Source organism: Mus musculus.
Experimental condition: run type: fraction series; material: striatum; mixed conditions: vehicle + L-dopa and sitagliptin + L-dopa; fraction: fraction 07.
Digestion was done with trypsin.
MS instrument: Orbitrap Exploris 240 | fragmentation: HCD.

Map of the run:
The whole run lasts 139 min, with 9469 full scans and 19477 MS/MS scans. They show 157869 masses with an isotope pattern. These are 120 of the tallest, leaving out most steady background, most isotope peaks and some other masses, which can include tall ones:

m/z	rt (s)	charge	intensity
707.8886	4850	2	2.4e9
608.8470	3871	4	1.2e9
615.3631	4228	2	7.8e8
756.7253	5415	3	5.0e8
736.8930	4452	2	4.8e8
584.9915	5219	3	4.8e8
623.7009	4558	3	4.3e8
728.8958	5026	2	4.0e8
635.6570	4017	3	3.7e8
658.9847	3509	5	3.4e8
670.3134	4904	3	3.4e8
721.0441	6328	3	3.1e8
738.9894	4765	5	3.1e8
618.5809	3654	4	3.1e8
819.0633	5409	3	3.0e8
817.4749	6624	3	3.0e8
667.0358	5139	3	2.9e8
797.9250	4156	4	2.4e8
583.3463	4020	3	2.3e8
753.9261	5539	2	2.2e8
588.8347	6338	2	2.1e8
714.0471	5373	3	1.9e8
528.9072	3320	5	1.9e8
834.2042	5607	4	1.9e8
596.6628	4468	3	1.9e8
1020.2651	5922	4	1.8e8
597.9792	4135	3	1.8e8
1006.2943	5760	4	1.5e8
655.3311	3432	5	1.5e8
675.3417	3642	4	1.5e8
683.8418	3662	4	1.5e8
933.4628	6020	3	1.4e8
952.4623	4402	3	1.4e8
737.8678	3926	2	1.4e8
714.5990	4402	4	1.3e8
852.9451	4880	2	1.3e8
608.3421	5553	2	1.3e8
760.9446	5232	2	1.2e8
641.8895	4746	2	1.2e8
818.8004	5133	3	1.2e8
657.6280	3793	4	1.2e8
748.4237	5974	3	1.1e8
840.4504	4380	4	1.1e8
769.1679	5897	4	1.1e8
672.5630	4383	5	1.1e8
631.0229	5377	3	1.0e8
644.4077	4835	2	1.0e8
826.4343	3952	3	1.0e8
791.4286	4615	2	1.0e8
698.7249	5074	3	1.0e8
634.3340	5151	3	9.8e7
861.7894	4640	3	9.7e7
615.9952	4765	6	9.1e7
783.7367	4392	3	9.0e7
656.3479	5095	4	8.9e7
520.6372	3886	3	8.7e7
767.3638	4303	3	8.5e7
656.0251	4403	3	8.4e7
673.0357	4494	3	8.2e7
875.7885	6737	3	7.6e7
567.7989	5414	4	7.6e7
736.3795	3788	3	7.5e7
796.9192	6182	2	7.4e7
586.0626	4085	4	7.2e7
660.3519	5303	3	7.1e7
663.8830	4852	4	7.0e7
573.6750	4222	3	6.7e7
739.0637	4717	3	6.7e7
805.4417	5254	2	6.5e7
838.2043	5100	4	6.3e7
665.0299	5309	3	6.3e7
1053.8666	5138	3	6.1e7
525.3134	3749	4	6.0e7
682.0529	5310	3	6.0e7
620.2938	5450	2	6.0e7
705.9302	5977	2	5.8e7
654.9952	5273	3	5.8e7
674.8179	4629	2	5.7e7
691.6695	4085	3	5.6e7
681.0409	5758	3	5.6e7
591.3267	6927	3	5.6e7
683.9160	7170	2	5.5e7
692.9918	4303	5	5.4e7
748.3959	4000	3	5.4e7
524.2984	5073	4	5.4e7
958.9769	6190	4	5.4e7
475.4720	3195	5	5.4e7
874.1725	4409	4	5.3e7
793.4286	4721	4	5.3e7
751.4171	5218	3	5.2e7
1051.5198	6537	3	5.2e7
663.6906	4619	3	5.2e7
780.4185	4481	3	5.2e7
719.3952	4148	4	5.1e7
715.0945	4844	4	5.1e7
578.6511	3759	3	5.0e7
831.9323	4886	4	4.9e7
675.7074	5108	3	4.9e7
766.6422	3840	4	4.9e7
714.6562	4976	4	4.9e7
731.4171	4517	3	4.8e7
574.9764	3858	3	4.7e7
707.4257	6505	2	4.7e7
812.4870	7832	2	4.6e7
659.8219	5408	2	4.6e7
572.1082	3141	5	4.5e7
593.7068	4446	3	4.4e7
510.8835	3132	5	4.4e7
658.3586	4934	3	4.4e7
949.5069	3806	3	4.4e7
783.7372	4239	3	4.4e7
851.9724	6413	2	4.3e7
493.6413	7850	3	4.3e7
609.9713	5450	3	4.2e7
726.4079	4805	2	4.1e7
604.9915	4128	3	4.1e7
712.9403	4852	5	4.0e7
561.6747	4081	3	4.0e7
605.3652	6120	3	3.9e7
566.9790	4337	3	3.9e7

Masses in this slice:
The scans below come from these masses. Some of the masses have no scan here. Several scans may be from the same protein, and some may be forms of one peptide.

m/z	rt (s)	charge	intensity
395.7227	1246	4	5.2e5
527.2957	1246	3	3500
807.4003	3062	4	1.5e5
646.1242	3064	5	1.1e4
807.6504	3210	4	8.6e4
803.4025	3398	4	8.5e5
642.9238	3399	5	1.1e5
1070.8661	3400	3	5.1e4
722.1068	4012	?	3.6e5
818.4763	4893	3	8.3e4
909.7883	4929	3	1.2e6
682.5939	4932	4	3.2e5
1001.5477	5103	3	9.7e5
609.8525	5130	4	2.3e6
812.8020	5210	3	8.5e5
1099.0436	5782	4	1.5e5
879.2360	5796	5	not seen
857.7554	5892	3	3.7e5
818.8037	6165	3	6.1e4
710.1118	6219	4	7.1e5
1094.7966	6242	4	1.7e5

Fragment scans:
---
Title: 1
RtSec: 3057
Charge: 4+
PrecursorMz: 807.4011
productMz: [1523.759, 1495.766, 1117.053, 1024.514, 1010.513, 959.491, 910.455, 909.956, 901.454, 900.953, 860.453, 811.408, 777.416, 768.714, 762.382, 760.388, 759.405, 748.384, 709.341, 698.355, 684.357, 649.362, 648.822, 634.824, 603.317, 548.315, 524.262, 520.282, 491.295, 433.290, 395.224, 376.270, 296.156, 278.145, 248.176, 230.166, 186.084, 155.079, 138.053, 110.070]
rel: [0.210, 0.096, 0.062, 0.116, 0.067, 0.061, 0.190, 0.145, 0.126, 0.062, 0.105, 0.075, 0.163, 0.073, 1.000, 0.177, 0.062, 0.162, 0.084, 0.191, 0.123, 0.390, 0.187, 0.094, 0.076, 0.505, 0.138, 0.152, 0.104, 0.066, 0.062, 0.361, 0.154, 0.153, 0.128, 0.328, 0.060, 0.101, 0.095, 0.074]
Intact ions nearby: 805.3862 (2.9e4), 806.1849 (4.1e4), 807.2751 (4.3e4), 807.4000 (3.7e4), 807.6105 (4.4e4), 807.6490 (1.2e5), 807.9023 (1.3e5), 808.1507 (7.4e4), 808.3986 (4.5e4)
Sequence: (tmt)-QEVREPAPC(cam)VQPPTVEANAM(ox)QTGDK(tmt) (fairly confident, 90%)
Ion assignments: internal AN 186.084 | cleaved tag 230.166 | internal PPT-H2O 278.145 | internal PPT 296.156 | y1 376.270 | internal PPTV 395.224 | y2 491.295 | b7(2+) 520.282 | internal PPTVE 524.262 | y3 548.315 | b9(2+) 648.822 | y4 649.362 | b10(2+) 698.355 | y5-H2O 759.405 | y5-NH3 760.388 | b11(2+) 762.382 | y5 777.416 | y6-CH4SO 860.453 | b14-H2O(2+) 900.953 | b14-H2O(2+) isotope 901.454 | b14(2+) 909.956 | b14(2+) isotope 910.455 | b15(2+) 959.491 | a11 1495.766 | b11 1523.759

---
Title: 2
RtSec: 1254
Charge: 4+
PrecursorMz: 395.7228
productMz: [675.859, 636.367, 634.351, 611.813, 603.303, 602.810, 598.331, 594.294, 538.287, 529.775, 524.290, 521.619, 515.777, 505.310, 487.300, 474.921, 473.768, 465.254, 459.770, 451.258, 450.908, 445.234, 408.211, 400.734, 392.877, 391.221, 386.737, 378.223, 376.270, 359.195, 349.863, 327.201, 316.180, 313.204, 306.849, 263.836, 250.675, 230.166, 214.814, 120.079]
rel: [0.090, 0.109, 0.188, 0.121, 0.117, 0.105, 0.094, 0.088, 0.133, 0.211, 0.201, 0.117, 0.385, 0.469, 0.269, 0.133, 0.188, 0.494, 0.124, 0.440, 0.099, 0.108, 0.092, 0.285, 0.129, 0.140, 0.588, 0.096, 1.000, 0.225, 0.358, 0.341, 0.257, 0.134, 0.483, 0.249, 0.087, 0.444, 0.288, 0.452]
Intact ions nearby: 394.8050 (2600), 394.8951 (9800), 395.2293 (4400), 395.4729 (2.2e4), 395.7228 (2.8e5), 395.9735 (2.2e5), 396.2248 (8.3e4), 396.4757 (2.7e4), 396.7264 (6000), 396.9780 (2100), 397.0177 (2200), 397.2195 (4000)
Sequence: (tmt)-RRQFEEEK(tmt) (fairly confident, 85%)
Ion assignments: imm(F) 120.079 | cleaved tag 230.166 | b5(3+) 316.180 | b3-NH3(2+) 327.201 | b6(3+) 359.195 | y1 376.270 | precursor-H2O(4+) 391.221 | b4-NH3(2+) 400.734 | b5-NH3(2+) 465.254 | b5(2+) 473.768 | y2-H2O 487.300 | y2 505.310 | b6-NH3(2+) 529.775 | b6(2+) 538.287 | b7-NH3(2+) 594.294 | b7(2+) 602.810 | y3 634.351

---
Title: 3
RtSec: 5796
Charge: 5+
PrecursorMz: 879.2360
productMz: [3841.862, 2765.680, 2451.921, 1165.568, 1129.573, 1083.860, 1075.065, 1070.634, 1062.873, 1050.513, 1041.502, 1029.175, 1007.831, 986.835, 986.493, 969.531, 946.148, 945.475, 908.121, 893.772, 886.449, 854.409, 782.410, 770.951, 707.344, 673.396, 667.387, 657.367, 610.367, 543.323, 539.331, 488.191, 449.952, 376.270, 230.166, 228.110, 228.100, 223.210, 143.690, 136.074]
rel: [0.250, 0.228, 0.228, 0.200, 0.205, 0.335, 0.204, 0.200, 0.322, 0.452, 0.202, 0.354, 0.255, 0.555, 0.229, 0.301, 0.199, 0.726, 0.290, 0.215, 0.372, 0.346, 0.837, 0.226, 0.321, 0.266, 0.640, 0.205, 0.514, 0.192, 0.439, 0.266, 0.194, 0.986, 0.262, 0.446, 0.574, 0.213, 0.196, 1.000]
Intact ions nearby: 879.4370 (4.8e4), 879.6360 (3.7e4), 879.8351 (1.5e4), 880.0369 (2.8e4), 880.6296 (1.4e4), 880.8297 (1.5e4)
Sequence: (tmt)-EAINQGM(ox)DEELERDEK(tmt)VFLLGEEVAQYDGAYK(tmt) (fairly confident, 90%)
Ion assignments: imm(Y) 136.074 | cleaved tag 230.166 | y1 376.270 | y2 539.331 | b3 543.323 | y3 610.367 | b4 657.367 | y4 667.387 | y5 782.410 | y6 945.475 | b23(3+) 1050.513

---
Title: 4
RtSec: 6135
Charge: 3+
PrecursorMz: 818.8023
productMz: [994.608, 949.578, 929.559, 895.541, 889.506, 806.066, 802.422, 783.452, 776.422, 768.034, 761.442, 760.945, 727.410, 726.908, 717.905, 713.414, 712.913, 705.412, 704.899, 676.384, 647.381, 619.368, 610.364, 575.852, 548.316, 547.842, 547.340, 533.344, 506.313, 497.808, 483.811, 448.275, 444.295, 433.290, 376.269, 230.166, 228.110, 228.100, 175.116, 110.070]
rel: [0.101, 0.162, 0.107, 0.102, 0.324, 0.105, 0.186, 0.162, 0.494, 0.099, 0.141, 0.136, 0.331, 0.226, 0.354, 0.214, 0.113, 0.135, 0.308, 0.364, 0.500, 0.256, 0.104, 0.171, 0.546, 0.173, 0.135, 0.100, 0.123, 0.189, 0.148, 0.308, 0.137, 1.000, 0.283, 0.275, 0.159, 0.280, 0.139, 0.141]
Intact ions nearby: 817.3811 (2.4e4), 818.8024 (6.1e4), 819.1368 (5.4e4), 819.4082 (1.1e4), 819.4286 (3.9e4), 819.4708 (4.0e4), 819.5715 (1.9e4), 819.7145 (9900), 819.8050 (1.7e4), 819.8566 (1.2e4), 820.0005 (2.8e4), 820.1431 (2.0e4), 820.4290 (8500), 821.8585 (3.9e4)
Sequence: (tmt)-DRLPLAVVGSNTIIEVN(deam)GK(tmt) (confident, 99%)
Ion assignments: cleaved tag 230.166 | y1 376.269 | y2 433.290 | b6(2+) 448.275 | b7(2+) 497.808 | b8(2+) 547.340 | b8(2+) isotope 547.842 | y3 548.316 | b9(2+) 575.852 | b10-H2O(2+) 610.364 | b10(2+) 619.368 | y4 647.381 | b11(2+) 676.384 | b12-H2O(2+) 717.905 | b12(2+) 726.908 | b12(2+) isotope 727.410 | y5 776.422 | b13(2+) 783.452 | y6 889.506 | b6 895.541 | b7 994.608

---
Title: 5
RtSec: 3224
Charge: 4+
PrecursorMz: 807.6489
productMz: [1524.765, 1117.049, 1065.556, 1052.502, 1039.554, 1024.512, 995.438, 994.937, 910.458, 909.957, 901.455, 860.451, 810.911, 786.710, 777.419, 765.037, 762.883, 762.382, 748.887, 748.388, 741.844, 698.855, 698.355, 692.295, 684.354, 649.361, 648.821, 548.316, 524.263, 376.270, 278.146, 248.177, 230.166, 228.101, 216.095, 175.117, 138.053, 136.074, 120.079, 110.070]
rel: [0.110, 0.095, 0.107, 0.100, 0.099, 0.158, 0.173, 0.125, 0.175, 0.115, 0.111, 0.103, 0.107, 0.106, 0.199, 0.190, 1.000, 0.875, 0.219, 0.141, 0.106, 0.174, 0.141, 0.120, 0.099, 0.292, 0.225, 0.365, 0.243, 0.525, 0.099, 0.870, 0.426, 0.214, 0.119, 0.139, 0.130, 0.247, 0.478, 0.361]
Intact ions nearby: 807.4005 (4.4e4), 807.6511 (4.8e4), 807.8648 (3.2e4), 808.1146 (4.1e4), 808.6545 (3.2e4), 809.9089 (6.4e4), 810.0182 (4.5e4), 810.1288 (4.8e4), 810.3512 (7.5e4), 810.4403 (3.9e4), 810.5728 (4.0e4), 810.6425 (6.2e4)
Sequence: (tmt)-QEVREPAPC(cam)VQPPTVEAN(deam)AM(ox)QTGDK(tmt) (tentative, 45%); (tmt)-QEVREPAPC(cam)VQPPTVEANAM(ox)QTGDK(tmt) at M+1 (doubtful, 30%); (tmt)-QEVREPAPC(cam)VQ(deam)PPTVEANAM(ox)QTGDK(tmt) (doubtful, 5%)
Ion assignments under the best match: cleaved tag 230.166 | y1 376.270 | internal PPTVE 524.263 | y3 548.316 | b9(2+) 648.821 | y4 649.361 | b10(2+) 698.355 | b10(2+) isotope 698.855 | b11(2+) 762.382 | b11(2+) isotope 762.883 | y5 777.419 | b12(2+) 810.911 | y6-CH4SO 860.451 | b14(2+) 909.957 | b14(2+) isotope 910.458 | b7 1039.554 | b18(2+) 1117.049

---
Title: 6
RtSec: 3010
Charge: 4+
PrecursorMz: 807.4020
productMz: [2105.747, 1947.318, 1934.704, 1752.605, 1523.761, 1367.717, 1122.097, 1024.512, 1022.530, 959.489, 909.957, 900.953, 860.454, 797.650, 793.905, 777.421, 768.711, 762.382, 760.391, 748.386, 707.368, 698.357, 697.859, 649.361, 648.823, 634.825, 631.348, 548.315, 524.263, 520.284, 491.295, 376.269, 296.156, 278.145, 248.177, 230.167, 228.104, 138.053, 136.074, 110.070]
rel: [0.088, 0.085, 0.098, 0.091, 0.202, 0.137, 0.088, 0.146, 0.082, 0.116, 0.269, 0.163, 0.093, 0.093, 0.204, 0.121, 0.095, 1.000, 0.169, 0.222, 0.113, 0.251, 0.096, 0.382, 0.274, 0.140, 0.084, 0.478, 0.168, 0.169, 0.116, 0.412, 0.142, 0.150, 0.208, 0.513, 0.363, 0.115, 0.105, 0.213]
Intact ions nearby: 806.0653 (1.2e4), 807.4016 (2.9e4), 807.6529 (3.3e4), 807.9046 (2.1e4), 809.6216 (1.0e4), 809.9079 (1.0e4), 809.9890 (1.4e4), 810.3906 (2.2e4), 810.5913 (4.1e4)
Same precursor as scan 1. Shared peaks include that scan's b11(2+), b14(2+), b15(2+), y1, y2, y3, y4 and y5.
Sequence: (tmt)-QEVREPAPC(cam)VQPPTVEANAM(ox)QTGDK(tmt) (fairly confident, 90%)
Ion assignments: cleaved tag 230.167 | internal PPT-H2O 278.145 | internal PPT 296.156 | y1 376.269 | y2 491.295 | b7(2+) 520.284 | internal PPTVE 524.263 | y3 548.315 | y4-H2O 631.348 | b9(2+) 648.823 | y4 649.361 | b10(2+) 698.357 | y5-NH3 760.391 | b11(2+) 762.382 | y5 777.421 | y6-CH4SO 860.454 | b14-H2O(2+) 900.953 | b14(2+) 909.957 | b15(2+) 959.489 | b7-NH3 1022.530 | b11 1523.761

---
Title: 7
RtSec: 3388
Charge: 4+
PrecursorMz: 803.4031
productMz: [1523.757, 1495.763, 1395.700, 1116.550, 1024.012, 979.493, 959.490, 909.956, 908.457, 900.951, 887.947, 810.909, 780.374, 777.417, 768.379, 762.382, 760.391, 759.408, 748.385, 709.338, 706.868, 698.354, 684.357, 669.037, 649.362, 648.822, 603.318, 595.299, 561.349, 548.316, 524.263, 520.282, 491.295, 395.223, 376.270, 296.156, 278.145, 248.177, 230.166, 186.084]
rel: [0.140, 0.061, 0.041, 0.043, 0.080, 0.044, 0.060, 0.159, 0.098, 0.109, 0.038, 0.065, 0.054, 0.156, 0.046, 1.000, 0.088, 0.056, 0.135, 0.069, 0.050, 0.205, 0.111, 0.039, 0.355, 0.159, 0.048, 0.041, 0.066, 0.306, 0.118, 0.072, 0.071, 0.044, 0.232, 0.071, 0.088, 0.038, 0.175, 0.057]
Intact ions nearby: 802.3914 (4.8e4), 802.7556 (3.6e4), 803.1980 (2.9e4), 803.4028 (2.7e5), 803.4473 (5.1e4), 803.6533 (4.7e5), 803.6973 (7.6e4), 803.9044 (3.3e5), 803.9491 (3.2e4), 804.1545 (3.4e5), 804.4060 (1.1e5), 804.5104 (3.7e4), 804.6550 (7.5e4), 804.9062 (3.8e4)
Against scan 1, the neutral mass is about 15.99 Da lighter. Recurring here: that scan's b11(2+), b14(2+), b15(2+), y1, y2, y3, y4 and y5.
Sequence: (tmt)-QEVREPAPC(cam)VQPPTVEANAMQTGDK(tmt) (confident, 99%)
Ion assignments: internal AN 186.084 | cleaved tag 230.166 | internal PPT-H2O 278.145 | internal PPT 296.156 | y1 376.270 | internal PPTV 395.223 | y2 491.295 | b7(2+) 520.282 | internal PPTVE 524.263 | y3 548.316 | internal PPTVEA 595.299 | b9(2+) 648.822 | y4 649.362 | b10(2+) 698.354 | y5-H2O 759.408 | y5-NH3 760.391 | b11(2+) 762.382 | y5 777.417 | b12(2+) 810.909 | b14-H2O(2+) 900.951 | y6 908.457 | b14(2+) 909.956 | b15(2+) 959.490 | y7 979.493 | b16(2+) 1024.012 | b18(2+) 1116.550 | b10 1395.700 | a11 1495.763 | b11 1523.757

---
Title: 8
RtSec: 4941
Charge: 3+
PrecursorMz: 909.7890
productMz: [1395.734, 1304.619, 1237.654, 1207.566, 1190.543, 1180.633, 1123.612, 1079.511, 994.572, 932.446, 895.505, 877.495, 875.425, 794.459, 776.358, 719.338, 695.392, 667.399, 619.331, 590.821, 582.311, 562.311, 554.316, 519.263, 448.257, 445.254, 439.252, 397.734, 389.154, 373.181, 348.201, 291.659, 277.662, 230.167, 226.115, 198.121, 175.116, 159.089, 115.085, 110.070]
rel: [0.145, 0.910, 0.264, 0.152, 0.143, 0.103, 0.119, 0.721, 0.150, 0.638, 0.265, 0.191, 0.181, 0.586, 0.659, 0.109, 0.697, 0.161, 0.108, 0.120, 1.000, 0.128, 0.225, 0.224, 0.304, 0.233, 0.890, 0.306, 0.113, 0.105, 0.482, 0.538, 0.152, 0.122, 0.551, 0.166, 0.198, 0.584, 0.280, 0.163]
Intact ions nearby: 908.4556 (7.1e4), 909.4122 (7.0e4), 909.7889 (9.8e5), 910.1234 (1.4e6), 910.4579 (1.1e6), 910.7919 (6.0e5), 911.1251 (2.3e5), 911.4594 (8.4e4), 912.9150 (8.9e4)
Sequence: (tmt)-TNHLVTVEGGWPQFGVGAEIC(cam)AR (confident, 99%)
Ion assignments: imm(H) 110.070 | imm(W) 159.089 | y1 175.116 | internal PQ-CO 198.121 | internal PQ 226.115 | cleaved tag 230.167 | b3(2+) 291.659 | b4(2+) 348.201 | internal PQF 373.181 | y3-NH3 389.154 | b5(2+) 397.734 | b6-H2O(2+) 439.252 | b2 445.254 | b6(2+) 448.257 | y4 519.263 | a3 554.316 | b8(2+) 562.311 | b3 582.311 | b9(2+) 590.821 | b10(2+) 619.331 | a4 667.399 | b4 695.392 | y6 719.338 | y7 776.358 | b5 794.459 | y8 875.425 | b6-H2O 877.495 | b6 895.505 | y9 932.446 | b7 994.572 | y10 1079.511 | b8 1123.612 | b9 1180.633 | y11-NH3 1190.543 | y11 1207.566 | b10 1237.654 | y12 1304.619

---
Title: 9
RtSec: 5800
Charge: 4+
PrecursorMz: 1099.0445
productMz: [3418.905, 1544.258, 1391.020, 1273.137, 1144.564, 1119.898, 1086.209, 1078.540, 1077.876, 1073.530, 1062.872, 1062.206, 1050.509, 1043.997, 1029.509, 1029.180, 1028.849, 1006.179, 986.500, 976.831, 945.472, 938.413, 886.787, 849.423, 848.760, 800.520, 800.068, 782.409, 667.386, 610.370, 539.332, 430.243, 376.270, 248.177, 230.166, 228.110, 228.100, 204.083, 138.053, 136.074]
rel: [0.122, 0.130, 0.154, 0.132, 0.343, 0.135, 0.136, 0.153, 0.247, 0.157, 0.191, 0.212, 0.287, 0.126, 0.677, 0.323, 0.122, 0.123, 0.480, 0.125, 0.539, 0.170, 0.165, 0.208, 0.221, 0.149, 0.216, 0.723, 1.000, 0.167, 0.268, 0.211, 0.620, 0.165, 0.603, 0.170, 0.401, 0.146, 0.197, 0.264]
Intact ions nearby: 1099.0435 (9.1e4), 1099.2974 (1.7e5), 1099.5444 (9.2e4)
Sequence: (tmt)-EAINQGM(ox)DEELERDEK(tmt)VFLLGEEVAQYDGAYK(tmt) at M+1 (fairly confident, 85%)
Ion assignments: imm(Y) 136.074 | cleaved tag 230.166 | y1 376.270 | b2 430.243 | y2 539.332 | y3 610.370 | y4 667.386 | y5 782.409 | b14(2+) 938.413 | y6 945.472 | b23(3+) 1050.509 | y7 1073.530 | y8 1144.564

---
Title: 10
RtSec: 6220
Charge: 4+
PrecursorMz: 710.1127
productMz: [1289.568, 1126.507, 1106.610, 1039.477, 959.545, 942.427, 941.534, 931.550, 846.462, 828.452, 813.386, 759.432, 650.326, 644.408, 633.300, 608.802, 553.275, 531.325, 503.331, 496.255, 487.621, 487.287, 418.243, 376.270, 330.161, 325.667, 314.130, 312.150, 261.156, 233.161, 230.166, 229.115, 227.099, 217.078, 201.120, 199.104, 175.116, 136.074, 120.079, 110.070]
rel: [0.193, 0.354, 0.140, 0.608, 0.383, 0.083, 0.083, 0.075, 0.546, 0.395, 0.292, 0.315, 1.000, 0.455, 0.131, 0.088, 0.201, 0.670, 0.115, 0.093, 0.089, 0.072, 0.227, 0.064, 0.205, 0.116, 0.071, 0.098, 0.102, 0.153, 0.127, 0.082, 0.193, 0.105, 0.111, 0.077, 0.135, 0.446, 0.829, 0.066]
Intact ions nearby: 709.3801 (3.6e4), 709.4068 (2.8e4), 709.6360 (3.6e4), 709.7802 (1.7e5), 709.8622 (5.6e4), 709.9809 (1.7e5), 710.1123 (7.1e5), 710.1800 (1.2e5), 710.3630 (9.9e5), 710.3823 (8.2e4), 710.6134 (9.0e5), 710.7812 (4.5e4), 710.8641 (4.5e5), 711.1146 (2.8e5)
Sequence: (tmt)-STLIN(deam)SLFLTDLYSPEYPGPSHR (confident, 99%)
Ion assignments: imm(H) 110.070 | imm(F) 120.079 | imm(Y) 136.074 | y1 175.116 | internal PE-CO 199.104 | internal SL 201.120 | internal TD 217.078 | internal PE 227.099 | internal IN(deam) 229.115 | cleaved tag 230.166 | internal LF-CO 233.161 | internal LF 261.156 | internal LTD-H2O 312.150 | internal SPE 314.130 | y6(2+) 325.667 | internal LTD 330.161 | b2 418.243 | y4 496.255 | a3 503.331 | b3 531.325 | y5 553.275 | y6-NH3 633.300 | b4 644.408 | y6 650.326 | b5 759.432 | y7 813.386 | b6-H2O 828.452 | b6 846.462 | a7 931.550 | b7-H2O 941.534 | y8 942.427 | b7 959.545 | y9 1039.477 | b8 1106.610 | y10 1126.507 | y11 1289.568

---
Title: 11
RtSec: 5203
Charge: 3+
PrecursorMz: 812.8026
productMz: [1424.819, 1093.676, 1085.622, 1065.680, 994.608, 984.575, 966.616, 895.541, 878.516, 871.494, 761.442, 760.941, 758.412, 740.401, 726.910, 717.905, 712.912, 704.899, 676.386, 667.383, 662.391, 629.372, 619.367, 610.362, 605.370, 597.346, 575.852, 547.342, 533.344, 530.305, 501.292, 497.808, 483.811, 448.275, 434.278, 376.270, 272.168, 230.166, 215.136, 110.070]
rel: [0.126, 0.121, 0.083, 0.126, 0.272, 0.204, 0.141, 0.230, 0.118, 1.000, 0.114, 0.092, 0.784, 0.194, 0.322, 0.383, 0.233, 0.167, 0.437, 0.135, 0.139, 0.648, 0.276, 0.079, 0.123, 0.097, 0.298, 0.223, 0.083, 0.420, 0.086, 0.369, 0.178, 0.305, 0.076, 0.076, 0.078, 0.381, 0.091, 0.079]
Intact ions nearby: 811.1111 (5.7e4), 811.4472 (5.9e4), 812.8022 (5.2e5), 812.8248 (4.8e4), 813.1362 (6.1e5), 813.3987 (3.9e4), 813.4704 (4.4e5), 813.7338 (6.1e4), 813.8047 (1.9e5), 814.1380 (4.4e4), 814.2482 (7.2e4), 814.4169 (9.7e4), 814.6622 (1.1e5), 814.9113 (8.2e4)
Against scan 4, this peptide measures about 18.00 Da lighter. The peaks in common include that scan's b7, b7(2+), b8(2+), b9(2+), b10(2+), b11(2+), b12(2+) and y1. Moved by the same mass: that scan's y3 to 530.305, y4 to 629.372, y5 to 758.412, y6 to 871.494.
Sequence: (tmt)-DRLPLAVVGSNTIIEVN(-nh3)GK(tmt) (leaning, 75%)
Ion assignments: internal TI 215.136 | cleaved tag 230.166 | y1 376.270 | b6(2+) 448.275 | b7(2+) 497.808 | b2 501.292 | y3 530.305 | b8(2+) 547.342 | b9(2+) 575.852 | b3-NH3 597.346 | b10-H2O(2+) 610.362 | b10(2+) 619.367 | y4 629.372 | b11-H2O(2+) 667.383 | b11(2+) 676.386 | b12-H2O(2+) 717.905 | b12(2+) 726.910 | y5-H2O 740.401 | y5 758.412 | y6 871.494 | b6-NH3 878.516 | b6 895.541 | a7 966.616 | y7 984.575 | b7 994.608 | a8 1065.680 | y8 1085.622 | b8 1093.676

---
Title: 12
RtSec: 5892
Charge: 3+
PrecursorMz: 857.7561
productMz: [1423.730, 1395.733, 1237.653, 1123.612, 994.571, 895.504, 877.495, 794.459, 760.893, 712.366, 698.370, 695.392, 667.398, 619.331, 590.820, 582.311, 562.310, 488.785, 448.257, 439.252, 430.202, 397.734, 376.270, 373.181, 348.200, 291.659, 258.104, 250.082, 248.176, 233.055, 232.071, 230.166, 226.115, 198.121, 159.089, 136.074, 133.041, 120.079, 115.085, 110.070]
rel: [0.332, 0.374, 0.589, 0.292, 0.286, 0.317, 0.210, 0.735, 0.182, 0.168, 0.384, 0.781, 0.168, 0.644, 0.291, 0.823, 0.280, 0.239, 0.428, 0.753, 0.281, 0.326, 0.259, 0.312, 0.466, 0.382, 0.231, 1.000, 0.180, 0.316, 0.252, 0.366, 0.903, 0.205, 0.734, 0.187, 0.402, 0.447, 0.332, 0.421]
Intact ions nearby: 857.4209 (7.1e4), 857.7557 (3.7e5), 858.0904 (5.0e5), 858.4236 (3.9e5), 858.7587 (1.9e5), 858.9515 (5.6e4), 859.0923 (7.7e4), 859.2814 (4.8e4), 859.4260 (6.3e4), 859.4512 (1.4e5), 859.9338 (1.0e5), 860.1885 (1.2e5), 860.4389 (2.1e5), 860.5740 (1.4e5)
Against scan 8, this peptide measures about 156.10 Da lighter. The peaks in common include scan 8's b6, b6(2+), b7, b8, b8(2+), b9(2+), b10 and b10(2+).
Sequence: (tmt)-TNHLVTVEGGWPQFGVGAEIC(cam)A (confident, 99%)
Ion assignments: imm(H) 110.070 | imm(F) 120.079 | imm(C(cam)) 133.041 | imm(W) 159.089 | internal PQ-CO 198.121 | internal PQ 226.115 | cleaved tag 230.166 | y2-H2O 232.071 | y2 250.082 | internal GAE 258.104 | b3(2+) 291.659 | b4(2+) 348.200 | internal PQF 373.181 | b5(2+) 397.734 | internal PQFG 430.202 | b6-H2O(2+) 439.252 | b6(2+) 448.257 | b7-H2O(2+) 488.785 | b8(2+) 562.310 | b3 582.311 | b9(2+) 590.820 | b10(2+) 619.331 | a4 667.398 | b4 695.392 | b11(2+) 712.366 | b12(2+) 760.893 | b5 794.459 | b6-H2O 877.495 | b6 895.504 | b7 994.571 | b8 1123.612 | b10 1237.653 | a11 1395.733 | b11 1423.730

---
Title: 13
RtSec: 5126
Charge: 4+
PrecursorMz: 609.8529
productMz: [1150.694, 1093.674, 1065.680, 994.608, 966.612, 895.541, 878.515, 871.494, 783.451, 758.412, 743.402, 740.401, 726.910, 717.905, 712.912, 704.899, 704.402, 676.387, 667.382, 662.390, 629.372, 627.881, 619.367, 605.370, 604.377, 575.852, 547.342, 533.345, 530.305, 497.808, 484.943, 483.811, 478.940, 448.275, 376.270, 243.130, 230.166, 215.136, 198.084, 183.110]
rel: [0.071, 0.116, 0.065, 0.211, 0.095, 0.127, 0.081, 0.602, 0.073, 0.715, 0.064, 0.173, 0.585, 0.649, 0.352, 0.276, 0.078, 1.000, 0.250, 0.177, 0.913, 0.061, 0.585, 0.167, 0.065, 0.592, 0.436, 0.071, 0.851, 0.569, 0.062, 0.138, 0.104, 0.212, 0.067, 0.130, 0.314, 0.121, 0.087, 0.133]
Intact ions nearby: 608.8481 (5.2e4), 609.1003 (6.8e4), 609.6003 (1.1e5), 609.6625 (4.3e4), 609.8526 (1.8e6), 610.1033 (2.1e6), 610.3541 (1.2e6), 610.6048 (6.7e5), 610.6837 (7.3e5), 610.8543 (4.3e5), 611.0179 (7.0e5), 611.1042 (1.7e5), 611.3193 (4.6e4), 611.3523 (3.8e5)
Against scan 4, the neutral mass is about 18.00 Da lighter. The peaks in common include scan 4's b7(2+), b8(2+), b9(2+), b10(2+), b11(2+), b12(2+), b13(2+) and y1. Shifted by that mass: scan 4's y3 to 530.305, y4 to 629.372, y5 to 758.412, y6 to 871.494.
Sequence: (tmt)-DRLPLAVVGSNTIIEVN(-nh3)GK(tmt) (leaning, 75%)
Ion assignments: internal TI 215.136 | cleaved tag 230.166 | internal IE 243.130 | y1 376.270 | b6(2+) 448.275 | b7(2+) 497.808 | y3 530.305 | b8(2+) 547.342 | b9(2+) 575.852 | b10(2+) 619.367 | y4 629.372 | b11-H2O(2+) 667.382 | b11(2+) 676.387 | b12-H2O(2+) 717.905 | b12(2+) 726.910 | y5-H2O 740.401 | y5 758.412 | b13(2+) 783.451 | y6 871.494 | b6-NH3 878.515 | b6 895.541 | a7 966.612 | b7 994.608 | a8 1065.680 | b8 1093.674 | b9 1150.694

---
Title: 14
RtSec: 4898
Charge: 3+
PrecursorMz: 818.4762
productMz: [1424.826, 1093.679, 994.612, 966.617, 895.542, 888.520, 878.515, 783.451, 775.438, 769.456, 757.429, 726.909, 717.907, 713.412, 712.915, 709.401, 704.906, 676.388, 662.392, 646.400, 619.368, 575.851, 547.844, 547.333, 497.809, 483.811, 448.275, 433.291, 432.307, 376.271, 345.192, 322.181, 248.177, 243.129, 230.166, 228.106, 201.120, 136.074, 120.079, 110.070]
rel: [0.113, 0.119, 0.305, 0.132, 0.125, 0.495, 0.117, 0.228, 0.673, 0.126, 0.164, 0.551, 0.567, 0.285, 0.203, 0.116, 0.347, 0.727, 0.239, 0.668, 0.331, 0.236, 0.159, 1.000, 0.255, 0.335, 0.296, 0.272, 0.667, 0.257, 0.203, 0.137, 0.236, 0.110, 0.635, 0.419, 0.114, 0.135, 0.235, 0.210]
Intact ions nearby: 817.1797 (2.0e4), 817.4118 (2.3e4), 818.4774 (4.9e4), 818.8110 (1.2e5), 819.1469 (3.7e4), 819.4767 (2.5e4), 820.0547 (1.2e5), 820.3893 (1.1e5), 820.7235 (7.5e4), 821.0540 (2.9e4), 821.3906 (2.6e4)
Compared with scan 4, the neutral mass is about 0.98 Da lighter. Shared peaks include that scan's b7(2+), b9(2+), b10(2+), b11(2+), b12(2+), b13(2+), y1 and y2. Moved by the same mass: that scan's y3 to 547.333, y4 to 646.400, y5 to 775.438, y6 to 888.520.
Sequence: (tmt)-DRLPLAVVGSNTIIEVNGK(tmt) (confident, 99%)
Ion assignments: cleaved tag 230.166 | internal IE 243.129 | b1 345.192 | y1 376.271 | y2 433.291 | b6(2+) 448.275 | b7(2+) 497.809 | y3 547.333 | b9(2+) 575.851 | b10(2+) 619.368 | y4 646.400 | b11(2+) 676.388 | b12-H2O(2+) 717.907 | b12(2+) 726.909 | y5-H2O 757.429 | y5 775.438 | b13(2+) 783.451 | b6-NH3 878.515 | y6 888.520 | b6 895.542 | a7 966.617 | b7 994.612 | b8 1093.679

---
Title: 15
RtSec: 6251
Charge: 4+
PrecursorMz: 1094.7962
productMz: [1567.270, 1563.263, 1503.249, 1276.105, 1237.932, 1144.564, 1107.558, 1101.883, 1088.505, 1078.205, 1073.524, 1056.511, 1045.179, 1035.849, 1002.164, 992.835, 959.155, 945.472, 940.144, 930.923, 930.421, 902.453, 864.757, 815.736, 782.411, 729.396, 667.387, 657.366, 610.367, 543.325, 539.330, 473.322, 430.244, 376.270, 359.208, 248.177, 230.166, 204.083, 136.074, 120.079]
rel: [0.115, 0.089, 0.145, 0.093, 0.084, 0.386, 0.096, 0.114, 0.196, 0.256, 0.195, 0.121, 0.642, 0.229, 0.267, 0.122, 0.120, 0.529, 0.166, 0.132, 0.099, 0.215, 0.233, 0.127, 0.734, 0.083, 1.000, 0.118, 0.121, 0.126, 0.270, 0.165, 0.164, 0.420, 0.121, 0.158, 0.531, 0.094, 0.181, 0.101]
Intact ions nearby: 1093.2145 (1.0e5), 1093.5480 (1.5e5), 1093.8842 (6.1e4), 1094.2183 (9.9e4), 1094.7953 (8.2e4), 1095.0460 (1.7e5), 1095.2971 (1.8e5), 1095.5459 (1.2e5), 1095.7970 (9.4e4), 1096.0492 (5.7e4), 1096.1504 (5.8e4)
Against scan 3, the neutral mass is about 15.99 Da lighter. The peaks in common include scan 3's b3, b4, y1, y2, y3, y4, y5 and y6. Moved by the same mass, divided by the ion's charge: that scan's b23(3+) to 1045.179.
Sequence: (tmt)-EAINQGMDEELERDEK(tmt)VFLLGEEVAQYDGAYK(tmt) (confident, 99%)
Ion assignments: imm(F) 120.079 | imm(Y) 136.074 | cleaved tag 230.166 | b1 359.208 | y1 376.270 | b2 430.244 | y2 539.330 | b3 543.325 | y3 610.367 | b4 657.366 | y4 667.387 | y5 782.411 | b17(3+) 815.736 | b18(3+) 864.757 | b19(3+) 902.453 | b14(2+) 930.421 | b14(2+) isotope 930.923 | b20(3+) 940.144 | y6 945.472 | b21(3+) 959.155 | b22(3+) 1002.164 | b23(3+) 1045.179 | y7-NH3 1056.511 | y7 1073.524 | b24(3+) 1078.205 | b8 1088.505 | b25(3+) 1101.883 | y8 1144.564 | b23(2+) 1567.270

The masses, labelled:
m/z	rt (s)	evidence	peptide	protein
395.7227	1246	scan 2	(tmt)-RRQFEEEK(tmt)	Septin7
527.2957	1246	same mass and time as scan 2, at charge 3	(tmt)-RRQFEEEK(tmt)	Septin7
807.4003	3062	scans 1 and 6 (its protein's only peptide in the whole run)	(tmt)-QEVREPAPC(cam)VQPPTVEANAM(ox)QTGDK(tmt)	Bcas1 (rests on one peptide)
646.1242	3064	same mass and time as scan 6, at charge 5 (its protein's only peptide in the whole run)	(tmt)-QEVREPAPC(cam)VQPPTVEANAM(ox)QTGDK(tmt)	Bcas1 (rests on one peptide)
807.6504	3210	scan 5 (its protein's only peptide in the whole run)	(tmt)-QEVREPAPC(cam)VQPPTVEAN(deam)AM(ox)QTGDK(tmt) (modification uncertain)	Bcas1 (rests on one peptide)
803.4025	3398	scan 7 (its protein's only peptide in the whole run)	(tmt)-QEVREPAPC(cam)VQPPTVEANAMQTGDK(tmt)	Bcas1 (rests on one peptide)
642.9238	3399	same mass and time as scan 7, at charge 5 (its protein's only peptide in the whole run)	(tmt)-QEVREPAPC(cam)VQPPTVEANAMQTGDK(tmt)	Bcas1 (rests on one peptide)
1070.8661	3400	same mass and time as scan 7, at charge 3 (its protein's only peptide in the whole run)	(tmt)-QEVREPAPC(cam)VQPPTVEANAMQTGDK(tmt)	Bcas1 (rests on one peptide)
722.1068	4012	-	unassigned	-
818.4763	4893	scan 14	(tmt)-DRLPLAVVGSNTIIEVNGK(tmt)	Septin7
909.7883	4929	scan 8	(tmt)-TNHLVTVEGGWPQFGVGAEIC(cam)AR	Pdhb
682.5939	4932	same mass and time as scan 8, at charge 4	(tmt)-TNHLVTVEGGWPQFGVGAEIC(cam)AR	Pdhb
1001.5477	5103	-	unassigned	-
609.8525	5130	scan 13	(tmt)-DRLPLAVVGSNTIIEVN(-nh3)GK(tmt) (uncertain)	Septin7, if the peptide is right
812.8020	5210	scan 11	(tmt)-DRLPLAVVGSNTIIEVN(-nh3)GK(tmt) (uncertain)	Septin7, if the peptide is right
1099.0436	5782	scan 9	(tmt)-EAINQGM(ox)DEELERDEK(tmt)VFLLGEEVAQYDGAYK(tmt) at M+1	Pdhb
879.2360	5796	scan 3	(tmt)-EAINQGM(ox)DEELERDEK(tmt)VFLLGEEVAQYDGAYK(tmt)	Pdhb
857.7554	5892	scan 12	(tmt)-TNHLVTVEGGWPQFGVGAEIC(cam)A	Pdhb
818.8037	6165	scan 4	(tmt)-DRLPLAVVGSNTIIEVN(deam)GK(tmt)	Septin7
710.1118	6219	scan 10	(tmt)-STLIN(deam)SLFLTDLYSPEYPGPSHR	Septin7
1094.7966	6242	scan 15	(tmt)-EAINQGMDEELERDEK(tmt)VFLLGEEVAQYDGAYK(tmt)	Pdhb

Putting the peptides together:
- Scans 2, 4, 10 and 14: 3 peptides of Septin-7 (Septin7, O55131). These scans cover residues 63-85, 241-259 and 400-407 of its 436 residues. Scans 11 and 13 may belong here too.
- Scans 3, 8, 9, 12 and 15: 3 peptides of Pyruvate dehydrogenase E1 component subunit beta, mitochondrial (Pdhb, Q9D051). These scans cover residues 37-68 and 286-308 of its 359 residues.